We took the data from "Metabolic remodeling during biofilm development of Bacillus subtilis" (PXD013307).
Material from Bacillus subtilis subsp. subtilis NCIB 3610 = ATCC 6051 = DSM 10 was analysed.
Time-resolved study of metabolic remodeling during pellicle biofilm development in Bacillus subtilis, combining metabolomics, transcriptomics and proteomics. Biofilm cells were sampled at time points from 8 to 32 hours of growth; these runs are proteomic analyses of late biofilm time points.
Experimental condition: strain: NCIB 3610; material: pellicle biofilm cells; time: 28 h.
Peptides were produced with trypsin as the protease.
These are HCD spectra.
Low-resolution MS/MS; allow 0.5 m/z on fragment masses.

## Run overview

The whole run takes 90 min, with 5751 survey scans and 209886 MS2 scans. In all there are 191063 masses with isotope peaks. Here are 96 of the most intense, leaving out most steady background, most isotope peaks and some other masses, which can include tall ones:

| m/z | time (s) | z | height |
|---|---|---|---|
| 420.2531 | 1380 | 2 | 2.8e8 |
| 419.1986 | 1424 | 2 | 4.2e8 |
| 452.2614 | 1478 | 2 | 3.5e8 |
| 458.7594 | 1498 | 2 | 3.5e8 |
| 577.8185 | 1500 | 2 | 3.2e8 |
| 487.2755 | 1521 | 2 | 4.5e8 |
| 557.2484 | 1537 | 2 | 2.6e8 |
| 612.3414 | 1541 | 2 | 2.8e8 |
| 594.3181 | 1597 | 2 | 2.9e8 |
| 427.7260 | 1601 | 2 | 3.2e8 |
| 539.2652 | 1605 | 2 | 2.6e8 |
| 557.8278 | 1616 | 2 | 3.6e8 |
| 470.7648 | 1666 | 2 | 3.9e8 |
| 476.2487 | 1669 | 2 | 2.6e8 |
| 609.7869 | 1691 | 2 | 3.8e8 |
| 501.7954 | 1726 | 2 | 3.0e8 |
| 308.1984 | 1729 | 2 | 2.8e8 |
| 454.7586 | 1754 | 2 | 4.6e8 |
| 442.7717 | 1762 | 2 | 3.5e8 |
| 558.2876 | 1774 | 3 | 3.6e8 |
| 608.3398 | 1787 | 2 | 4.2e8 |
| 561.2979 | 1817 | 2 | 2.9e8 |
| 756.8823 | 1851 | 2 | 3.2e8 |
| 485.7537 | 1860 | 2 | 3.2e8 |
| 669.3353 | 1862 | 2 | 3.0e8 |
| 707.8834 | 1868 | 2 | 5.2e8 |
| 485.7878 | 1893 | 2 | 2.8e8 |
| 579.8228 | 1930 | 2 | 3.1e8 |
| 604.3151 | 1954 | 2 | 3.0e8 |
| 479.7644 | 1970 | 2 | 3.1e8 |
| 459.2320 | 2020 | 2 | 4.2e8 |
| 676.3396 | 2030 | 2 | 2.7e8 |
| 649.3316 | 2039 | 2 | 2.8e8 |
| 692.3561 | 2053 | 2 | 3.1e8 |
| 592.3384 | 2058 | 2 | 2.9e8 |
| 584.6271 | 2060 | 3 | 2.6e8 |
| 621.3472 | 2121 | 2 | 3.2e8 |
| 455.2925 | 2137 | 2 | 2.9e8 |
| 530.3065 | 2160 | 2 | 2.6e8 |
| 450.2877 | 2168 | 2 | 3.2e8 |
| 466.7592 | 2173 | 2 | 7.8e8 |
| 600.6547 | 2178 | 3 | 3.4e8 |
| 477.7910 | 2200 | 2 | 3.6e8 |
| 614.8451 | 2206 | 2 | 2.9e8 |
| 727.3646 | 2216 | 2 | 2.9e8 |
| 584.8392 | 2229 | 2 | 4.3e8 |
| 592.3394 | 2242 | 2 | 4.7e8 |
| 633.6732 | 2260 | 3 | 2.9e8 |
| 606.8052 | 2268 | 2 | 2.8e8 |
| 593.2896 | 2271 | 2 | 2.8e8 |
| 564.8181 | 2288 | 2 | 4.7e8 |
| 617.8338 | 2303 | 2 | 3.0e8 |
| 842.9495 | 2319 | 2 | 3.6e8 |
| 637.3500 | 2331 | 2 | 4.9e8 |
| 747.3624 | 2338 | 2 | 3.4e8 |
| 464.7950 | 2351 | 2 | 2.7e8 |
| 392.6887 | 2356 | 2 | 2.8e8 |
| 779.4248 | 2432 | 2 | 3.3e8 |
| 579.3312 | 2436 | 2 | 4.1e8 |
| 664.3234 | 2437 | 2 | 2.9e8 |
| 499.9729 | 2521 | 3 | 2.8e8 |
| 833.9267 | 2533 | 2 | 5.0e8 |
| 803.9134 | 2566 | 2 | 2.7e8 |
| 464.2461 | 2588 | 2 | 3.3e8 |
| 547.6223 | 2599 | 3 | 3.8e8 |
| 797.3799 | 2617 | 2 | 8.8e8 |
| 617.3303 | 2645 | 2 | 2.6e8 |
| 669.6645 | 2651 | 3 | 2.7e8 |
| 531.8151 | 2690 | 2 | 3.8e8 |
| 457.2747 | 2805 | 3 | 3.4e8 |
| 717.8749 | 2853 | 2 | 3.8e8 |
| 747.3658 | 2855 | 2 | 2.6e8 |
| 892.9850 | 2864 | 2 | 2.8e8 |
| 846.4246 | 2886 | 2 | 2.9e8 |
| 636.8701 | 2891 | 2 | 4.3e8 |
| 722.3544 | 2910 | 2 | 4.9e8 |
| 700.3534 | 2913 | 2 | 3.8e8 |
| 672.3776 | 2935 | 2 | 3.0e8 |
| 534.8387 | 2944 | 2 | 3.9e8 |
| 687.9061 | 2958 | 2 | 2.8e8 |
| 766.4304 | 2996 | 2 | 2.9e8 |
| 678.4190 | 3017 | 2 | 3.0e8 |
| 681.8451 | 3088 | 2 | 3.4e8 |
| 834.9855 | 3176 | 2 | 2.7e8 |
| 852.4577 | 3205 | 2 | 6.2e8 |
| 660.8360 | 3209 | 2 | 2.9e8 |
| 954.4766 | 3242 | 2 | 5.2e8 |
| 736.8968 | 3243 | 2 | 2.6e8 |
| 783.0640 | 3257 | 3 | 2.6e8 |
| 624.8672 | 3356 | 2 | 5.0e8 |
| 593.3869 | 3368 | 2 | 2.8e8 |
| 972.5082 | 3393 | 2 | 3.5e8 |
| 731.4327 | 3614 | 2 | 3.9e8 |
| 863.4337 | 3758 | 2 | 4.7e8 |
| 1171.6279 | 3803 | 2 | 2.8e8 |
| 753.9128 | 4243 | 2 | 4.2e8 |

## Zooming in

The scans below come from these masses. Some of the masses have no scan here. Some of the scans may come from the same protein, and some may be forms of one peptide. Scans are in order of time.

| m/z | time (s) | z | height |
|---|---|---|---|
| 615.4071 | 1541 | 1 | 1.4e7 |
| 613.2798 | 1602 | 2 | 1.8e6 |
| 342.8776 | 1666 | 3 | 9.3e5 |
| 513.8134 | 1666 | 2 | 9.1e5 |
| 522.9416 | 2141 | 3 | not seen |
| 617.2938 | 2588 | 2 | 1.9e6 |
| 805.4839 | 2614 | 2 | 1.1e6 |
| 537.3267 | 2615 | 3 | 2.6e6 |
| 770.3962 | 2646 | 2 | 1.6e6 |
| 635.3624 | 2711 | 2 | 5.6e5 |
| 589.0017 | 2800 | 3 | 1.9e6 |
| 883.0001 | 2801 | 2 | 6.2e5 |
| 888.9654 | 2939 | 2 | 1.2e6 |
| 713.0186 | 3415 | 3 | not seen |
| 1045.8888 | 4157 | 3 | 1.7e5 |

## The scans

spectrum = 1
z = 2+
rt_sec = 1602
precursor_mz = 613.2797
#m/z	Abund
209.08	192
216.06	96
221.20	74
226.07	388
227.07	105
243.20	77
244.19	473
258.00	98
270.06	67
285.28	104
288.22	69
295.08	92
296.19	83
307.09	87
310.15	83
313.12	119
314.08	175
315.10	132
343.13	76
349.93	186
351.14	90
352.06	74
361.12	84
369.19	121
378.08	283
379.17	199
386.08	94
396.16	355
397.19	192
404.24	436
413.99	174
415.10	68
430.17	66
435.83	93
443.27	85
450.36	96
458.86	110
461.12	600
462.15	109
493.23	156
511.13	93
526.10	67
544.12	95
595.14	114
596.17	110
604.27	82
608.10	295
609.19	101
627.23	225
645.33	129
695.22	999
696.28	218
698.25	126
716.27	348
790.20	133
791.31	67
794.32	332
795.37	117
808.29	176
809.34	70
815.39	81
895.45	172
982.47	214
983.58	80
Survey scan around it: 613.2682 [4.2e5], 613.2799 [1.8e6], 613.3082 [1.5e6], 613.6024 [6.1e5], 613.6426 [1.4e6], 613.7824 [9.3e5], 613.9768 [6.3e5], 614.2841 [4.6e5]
Possible sequences:
- ENSTVSFGPC(cam)K (confident, 99%)
Protein: 5-oxoprolinase subunit C (pxpC, Q7WY77)
Fragment annotation: 216.06 [a2] | 226.07 [b2-H2O] | 244.19 [b2] | 307.09 [y2] | 313.12 [b3-H2O] | 314.08 [b3-NH3] | 386.08 [y3-H2O] | 404.24 [y3] | 413.99 [b4-H2O] | 443.27 [y4-H2O] | 461.12 [y4] | 462.15 [y4 13C] | 604.27 [parent-H2O^2] | 608.10 [y5] | 609.19 [y5 13C] | 695.22 [y6] | 696.28 [y6 13C] | 794.32 [y7] | 795.37 [y7 13C] | 895.45 [y8] | 982.47 [y9] | 983.58 [y9 13C]

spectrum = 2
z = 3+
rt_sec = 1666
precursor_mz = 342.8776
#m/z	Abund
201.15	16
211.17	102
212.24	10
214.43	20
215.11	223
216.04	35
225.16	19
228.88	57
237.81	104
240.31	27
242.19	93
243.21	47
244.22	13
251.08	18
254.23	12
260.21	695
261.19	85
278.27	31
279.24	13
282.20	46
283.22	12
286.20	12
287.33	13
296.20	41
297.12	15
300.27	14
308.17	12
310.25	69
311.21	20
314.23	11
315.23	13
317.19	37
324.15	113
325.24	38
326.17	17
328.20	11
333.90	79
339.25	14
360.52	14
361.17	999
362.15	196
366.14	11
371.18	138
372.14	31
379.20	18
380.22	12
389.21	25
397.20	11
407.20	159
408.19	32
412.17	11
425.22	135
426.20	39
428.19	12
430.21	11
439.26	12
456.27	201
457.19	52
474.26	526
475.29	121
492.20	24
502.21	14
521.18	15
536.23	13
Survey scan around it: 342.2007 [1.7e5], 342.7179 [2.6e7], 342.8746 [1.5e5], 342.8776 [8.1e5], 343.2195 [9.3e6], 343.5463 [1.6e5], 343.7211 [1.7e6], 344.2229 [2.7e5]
Possible sequences:
- LKGEPLELK (confident, 99%)
Protein: 5-oxoprolinase subunit C (pxpC, Q7WY77)
Fragment annotation: 215.11 [b4^2] | 242.19 [b2] | 260.21 [y2] | 282.20 [b3-NH3] | 371.18 [y3-H2O] | 372.14 [y3-H2O 13C] | 389.21 [y3]

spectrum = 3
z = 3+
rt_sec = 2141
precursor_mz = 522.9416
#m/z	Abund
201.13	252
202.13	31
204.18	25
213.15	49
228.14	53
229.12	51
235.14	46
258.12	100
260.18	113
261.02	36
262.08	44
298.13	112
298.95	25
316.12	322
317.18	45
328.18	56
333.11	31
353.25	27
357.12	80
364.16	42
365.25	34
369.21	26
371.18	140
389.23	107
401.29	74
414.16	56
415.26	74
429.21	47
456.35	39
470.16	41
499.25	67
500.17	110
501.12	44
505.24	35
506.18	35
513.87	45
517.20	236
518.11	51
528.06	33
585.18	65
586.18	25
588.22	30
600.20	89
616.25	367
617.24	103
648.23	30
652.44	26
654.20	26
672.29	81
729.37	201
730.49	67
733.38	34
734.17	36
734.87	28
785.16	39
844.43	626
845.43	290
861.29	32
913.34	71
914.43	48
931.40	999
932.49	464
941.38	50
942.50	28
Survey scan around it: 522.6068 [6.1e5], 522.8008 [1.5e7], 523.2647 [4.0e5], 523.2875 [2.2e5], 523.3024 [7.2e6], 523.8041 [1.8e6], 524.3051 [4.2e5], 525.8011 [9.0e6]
Possible sequences: no confident match

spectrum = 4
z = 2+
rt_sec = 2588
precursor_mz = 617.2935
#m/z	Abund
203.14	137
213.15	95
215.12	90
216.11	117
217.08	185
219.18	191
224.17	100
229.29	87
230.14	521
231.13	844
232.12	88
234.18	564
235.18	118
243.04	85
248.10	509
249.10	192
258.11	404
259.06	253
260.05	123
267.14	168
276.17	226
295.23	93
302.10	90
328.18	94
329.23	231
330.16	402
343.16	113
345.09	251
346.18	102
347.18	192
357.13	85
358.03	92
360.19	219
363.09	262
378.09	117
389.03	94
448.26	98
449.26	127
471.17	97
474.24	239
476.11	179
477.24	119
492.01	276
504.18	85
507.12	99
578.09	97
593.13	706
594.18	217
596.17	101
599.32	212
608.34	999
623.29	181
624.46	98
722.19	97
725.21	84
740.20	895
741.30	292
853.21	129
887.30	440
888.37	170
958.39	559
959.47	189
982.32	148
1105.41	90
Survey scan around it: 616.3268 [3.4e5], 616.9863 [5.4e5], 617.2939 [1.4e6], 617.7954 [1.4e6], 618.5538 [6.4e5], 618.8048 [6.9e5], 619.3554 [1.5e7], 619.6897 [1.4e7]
Possible sequences:
- QFAFFTEESK (confident, 99%)
Protein: 5-oxoprolinase subunit C (pxpC, Q7WY77)
Fragment annotation: 216.11 [y2-H2O] | 217.08 [y2-NH3] | 234.18 [y2] | 248.10 [a2] | 258.11 [b2-H2O] | 276.17 [b2] | 329.23 [b3-H2O] | 330.16 [b3-NH3] | 345.09 [y3-H2O] | 347.18 [b3] | 363.09 [y3] | 476.11 [b4-H2O] | 492.01 [y4] | 593.13 [y5] | 594.18 [y5 13C] | 608.34 [parent-H2O^2] | 623.29 [b5-H2O] | 624.46 [b5-H2O 13C] | 725.21 [b6-NH3] | 740.20 [y6] | 741.30 [y6 13C] | 853.21 [b7-H2O] | 887.30 [y7] | 888.37 [y7 13C] | 958.39 [y8] | 959.47 [y8 13C] | 982.32 [b8-H2O] | 1105.41 [y9]

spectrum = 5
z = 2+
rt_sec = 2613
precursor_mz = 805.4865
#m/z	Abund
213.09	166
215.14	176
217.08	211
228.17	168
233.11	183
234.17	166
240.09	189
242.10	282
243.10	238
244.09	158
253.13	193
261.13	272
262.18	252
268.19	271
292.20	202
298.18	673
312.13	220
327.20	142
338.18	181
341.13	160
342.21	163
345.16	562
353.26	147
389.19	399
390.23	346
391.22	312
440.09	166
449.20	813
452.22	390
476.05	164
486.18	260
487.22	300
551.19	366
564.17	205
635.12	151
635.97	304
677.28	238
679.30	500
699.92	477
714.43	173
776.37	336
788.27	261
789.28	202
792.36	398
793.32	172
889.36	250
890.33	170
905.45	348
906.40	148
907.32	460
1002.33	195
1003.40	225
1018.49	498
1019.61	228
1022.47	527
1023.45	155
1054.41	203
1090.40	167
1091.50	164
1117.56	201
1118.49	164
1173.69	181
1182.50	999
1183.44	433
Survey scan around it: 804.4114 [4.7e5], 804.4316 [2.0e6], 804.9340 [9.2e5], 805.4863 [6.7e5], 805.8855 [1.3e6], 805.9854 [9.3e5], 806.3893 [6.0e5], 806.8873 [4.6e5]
Possible sequences:
- VLKPGLLTTVQDIGR (fairly confident, 90%)
Protein: 5-oxoprolinase subunit C (pxpC, Q7WY77)
Fragment annotation: 213.09 [b2] | 327.20 [y3-H2O] | 341.13 [b3] | 345.16 [y3] | 788.27 [y7] | 889.36 [y8] | 890.33 [y8 13C] | 905.45 [b9-H2O] | 1002.33 [y9] | 1022.47 [b10] | 1023.45 [b10 13C]

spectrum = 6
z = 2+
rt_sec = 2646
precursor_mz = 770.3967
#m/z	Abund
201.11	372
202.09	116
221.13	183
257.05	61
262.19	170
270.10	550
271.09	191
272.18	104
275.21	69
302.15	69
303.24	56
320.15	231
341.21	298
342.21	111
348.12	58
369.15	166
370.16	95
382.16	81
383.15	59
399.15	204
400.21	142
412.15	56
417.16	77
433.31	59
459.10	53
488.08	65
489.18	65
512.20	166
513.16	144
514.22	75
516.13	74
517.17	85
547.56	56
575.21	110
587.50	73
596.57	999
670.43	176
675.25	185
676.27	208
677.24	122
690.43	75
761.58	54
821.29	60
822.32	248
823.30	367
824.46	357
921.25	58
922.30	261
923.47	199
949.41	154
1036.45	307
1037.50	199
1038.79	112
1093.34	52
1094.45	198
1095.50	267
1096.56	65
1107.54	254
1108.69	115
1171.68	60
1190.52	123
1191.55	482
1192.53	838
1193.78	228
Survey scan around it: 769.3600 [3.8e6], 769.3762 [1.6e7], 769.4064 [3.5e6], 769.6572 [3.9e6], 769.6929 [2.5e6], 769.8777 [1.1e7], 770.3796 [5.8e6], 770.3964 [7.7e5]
Possible sequences:
- YGVLASGAMDTVSLR (fairly confident, 90%)
Protein: 5-oxoprolinase subunit C (pxpC, Q7WY77)
Fragment annotation: 221.13 [b2] | 270.10 [y2-H2O] | 302.15 [b3-H2O] | 320.15 [b3] | 433.31 [b4] | 575.21 [y5] | 690.43 [y6] | 761.58 [parent-H2O^2] | 821.29 [y7] | 949.41 [y9] | 1036.45 [y10] | 1037.50 [y10 13C] | 1107.54 [y11] | 1108.69 [y11 13C]

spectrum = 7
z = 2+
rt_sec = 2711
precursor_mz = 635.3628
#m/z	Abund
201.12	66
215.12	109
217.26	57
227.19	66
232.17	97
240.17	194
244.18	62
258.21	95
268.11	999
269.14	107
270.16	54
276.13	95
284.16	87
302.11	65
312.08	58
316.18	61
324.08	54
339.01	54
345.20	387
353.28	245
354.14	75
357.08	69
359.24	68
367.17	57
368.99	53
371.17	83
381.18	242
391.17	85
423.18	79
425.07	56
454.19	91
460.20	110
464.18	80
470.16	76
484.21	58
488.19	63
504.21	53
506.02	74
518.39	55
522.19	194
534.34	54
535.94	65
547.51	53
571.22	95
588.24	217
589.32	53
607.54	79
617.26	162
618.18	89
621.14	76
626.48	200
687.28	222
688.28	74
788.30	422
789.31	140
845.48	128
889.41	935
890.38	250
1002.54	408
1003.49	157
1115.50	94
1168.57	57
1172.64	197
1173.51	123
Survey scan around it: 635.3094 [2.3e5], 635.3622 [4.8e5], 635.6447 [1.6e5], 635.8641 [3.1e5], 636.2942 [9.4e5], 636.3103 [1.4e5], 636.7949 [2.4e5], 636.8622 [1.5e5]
Against scan 5, this peptide measures about 340.25 Da lighter. The peaks in common include scan 5's y3, y7, y8 and y9.
Possible sequences:
- PGLLTTVQDIGR (confident, 99%)
Protein: 5-oxoprolinase subunit C (pxpC, Q7WY77)
Fragment annotation: 215.12 [y2-NH3] | 232.17 [y2] | 240.17 [a3] | 268.11 [b3] | 345.20 [y3] | 353.28 [a4] | 381.18 [b4] | 454.19 [a5] | 460.20 [y4] | 464.18 [b5-H2O] | 571.22 [y5-NH3] | 588.24 [y5] | 589.32 [y5 13C] | 626.48 [parent-H2O^2] | 687.28 [y6] | 688.28 [y6 13C] | 788.30 [y7] | 789.31 [y7 13C] | 889.41 [y8] | 890.38 [y8 13C] | 1002.54 [y9] | 1003.49 [y9 13C] | 1115.50 [y10] | 1172.64 [y11] | 1173.51 [y11 13C]

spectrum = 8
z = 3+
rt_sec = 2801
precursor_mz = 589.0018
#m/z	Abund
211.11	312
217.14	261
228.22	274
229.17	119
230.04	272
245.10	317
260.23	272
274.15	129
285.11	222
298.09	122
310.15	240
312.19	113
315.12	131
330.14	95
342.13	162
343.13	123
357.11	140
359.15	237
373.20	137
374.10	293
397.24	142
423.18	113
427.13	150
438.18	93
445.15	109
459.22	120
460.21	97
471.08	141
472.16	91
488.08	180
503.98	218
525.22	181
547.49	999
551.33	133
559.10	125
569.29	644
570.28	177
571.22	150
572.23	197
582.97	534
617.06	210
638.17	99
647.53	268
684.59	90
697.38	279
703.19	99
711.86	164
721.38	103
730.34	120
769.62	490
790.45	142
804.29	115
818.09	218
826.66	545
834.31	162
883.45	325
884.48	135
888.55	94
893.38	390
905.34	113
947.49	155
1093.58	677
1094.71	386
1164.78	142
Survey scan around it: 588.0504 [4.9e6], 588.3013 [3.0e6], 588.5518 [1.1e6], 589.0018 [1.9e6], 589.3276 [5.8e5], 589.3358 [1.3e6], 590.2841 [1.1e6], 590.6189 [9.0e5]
Possible sequences:
- INDEEAPLWKPVLIK (confident, 99%)
Protein: 5-oxoprolinase subunit C (pxpC, Q7WY77)
Fragment annotation: 260.23 [y2] | 285.11 [y5^2] | 315.12 [a3] | 373.20 [y3] | 547.49 [y9^2] | 551.33 [y5-H2O or y14^3] | 569.29 [y5] | 570.28 [y5 13C] | 647.53 [y11^2 or b11^2] | 697.38 [y6] | 711.86 [y12^2] | 769.62 [y13^2] | 826.66 [y14^2] | 883.45 [y7] | 884.48 [y7 13C] | 1093.58 [y9] | 1094.71 [y9 13C] | 1164.78 [y10]

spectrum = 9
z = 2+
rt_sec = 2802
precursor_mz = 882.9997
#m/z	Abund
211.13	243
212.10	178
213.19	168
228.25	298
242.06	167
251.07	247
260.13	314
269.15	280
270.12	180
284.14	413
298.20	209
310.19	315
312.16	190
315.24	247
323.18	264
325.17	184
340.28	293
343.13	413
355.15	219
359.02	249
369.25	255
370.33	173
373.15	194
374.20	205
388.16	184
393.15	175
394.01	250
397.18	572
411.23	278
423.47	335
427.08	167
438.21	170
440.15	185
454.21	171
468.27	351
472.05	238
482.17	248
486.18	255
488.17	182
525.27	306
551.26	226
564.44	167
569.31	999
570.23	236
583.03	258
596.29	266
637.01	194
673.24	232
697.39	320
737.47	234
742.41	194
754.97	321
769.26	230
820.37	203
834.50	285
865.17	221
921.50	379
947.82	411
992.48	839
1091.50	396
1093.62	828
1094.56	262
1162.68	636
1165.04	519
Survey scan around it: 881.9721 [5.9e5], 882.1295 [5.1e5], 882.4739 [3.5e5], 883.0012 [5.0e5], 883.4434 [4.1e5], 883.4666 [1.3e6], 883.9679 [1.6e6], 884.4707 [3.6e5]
Same neutral mass as scan 8, at another charge and at about the same time. The peaks in common include that scan's y2, y3, y5, y6 and y9.
Possible sequences:
- INDEEAPLWKPVLIK (confident, 99%)
Protein: 5-oxoprolinase subunit C (pxpC, Q7WY77)
Fragment annotation: 211.13 [b2-NH3] | 242.06 [y2-H2O] | 260.13 [y2] | 325.17 [b3-H2O] | 343.13 [b3] | 355.15 [y3-H2O] | 373.15 [y3] | 454.21 [b4-H2O or y4-H2O] | 472.05 [b4] | 551.26 [y5-H2O] | 569.31 [y5] | 570.23 [y5 13C] | 583.03 [y10^2 or b5-H2O] | 697.39 [y6] | 769.26 [b7] | 1093.62 [y9] | 1094.56 [y9 13C]

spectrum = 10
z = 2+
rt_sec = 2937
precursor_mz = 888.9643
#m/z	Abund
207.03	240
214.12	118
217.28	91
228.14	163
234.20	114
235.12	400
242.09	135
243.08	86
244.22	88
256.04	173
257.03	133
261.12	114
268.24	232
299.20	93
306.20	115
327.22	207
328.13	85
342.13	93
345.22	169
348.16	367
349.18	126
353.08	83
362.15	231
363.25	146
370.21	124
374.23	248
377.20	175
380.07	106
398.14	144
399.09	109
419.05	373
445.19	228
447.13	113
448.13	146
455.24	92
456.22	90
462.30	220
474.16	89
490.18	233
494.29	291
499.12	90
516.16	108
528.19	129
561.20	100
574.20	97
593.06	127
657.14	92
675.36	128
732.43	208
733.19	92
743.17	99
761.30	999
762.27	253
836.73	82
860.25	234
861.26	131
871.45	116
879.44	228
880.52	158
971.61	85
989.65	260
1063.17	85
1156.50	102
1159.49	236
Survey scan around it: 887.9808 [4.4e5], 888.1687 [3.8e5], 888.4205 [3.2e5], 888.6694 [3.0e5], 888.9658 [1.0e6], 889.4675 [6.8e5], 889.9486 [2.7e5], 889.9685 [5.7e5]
Possible sequences:
- AYLAAAGGIEVPAVMESK (confident, 99%)
Protein: 5-oxoprolinase subunit C (pxpC, Q7WY77)
Fragment annotation: 207.03 [a2] | 234.20 [y2] | 235.12 [b2] | 348.16 [b3] | 419.05 [b4] | 490.18 [b5] | 494.29 [y4] | 561.20 [b6] | 593.06 [y5] | 657.14 [b8-H2O] | 675.36 [b8] | 761.30 [y7] | 762.27 [y7 13C] | 860.25 [y8] | 861.26 [y8 13C] | 1159.49 [y11]

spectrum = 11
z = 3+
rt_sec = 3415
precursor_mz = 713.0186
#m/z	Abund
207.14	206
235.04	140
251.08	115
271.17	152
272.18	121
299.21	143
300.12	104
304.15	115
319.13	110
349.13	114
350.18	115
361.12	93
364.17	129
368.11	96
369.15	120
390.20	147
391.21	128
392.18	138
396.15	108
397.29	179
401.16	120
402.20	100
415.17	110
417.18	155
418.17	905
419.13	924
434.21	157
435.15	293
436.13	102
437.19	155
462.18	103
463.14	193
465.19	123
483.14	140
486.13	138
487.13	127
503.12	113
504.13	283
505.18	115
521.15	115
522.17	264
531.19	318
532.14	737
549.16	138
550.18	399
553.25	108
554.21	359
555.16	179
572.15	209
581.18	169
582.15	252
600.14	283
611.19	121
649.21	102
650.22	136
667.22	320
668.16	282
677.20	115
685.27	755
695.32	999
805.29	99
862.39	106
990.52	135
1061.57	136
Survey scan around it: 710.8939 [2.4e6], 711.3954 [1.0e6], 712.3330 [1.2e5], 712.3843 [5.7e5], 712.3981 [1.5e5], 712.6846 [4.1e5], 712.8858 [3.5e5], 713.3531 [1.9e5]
Possible sequences: unidentified

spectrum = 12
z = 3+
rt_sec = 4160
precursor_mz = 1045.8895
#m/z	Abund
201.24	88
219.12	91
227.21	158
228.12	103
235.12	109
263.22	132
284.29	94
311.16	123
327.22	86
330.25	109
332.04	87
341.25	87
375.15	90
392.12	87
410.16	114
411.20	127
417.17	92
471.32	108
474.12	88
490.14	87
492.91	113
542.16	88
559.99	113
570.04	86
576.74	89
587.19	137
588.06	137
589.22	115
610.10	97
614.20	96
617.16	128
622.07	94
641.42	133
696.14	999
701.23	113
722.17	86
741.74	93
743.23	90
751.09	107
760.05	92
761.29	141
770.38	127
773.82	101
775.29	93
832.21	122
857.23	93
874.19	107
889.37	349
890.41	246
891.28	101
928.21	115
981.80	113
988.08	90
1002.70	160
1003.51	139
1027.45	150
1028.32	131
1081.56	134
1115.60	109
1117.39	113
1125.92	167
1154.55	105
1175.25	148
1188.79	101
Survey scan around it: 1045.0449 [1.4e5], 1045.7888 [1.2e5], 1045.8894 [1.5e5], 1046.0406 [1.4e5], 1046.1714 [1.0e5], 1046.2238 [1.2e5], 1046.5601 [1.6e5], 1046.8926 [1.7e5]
Possible sequences:
- APLEMVSEAVSFGTVQVPPDGNPIILLADR (fairly confident, 90%)
Protein: 5-oxoprolinase subunit C (pxpC, Q7WY77)
Fragment annotation: 411.20 [b4] | 474.12 [y4] | 542.16 [b5] | 587.19 [y5] | 641.42 [b6] | 696.14 [y13^2] | 760.05 [b15^2] | 857.23 [b8] | 1027.45 [b10] | 1081.56 [y10]

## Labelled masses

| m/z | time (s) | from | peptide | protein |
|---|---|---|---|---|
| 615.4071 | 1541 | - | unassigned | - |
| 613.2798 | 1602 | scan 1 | ENSTVSFGPC(cam)K | pxpC |
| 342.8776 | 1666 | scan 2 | LKGEPLELK | pxpC |
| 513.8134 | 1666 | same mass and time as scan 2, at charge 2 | LKGEPLELK | pxpC |
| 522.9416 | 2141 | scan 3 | unassigned | - |
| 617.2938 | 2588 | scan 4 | QFAFFTEESK | pxpC |
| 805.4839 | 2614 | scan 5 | VLKPGLLTTVQDIGR | pxpC |
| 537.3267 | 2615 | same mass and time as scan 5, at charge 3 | VLKPGLLTTVQDIGR | pxpC |
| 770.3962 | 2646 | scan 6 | YGVLASGAMDTVSLR | pxpC |
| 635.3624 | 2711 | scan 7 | PGLLTTVQDIGR | pxpC |
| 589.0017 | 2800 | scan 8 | INDEEAPLWKPVLIK | pxpC |
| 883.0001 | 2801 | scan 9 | INDEEAPLWKPVLIK | pxpC |
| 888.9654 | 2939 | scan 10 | AYLAAAGGIEVPAVMESK | pxpC |
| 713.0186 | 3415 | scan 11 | unassigned | - |
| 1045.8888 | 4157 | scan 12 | APLEMVSEAVSFGTVQVPPDGNPIILLADR | pxpC |

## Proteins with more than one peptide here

- Scans 1, 2, 4, 5, 6, 7, 8, 9, 10 and 12: 9 peptides of 5-oxoprolinase subunit C (pxpC, Q7WY77). These scans cover residues 3-17, 23-37, 82-107, 112-129, 204-213 and 234-272 of its 335 residues.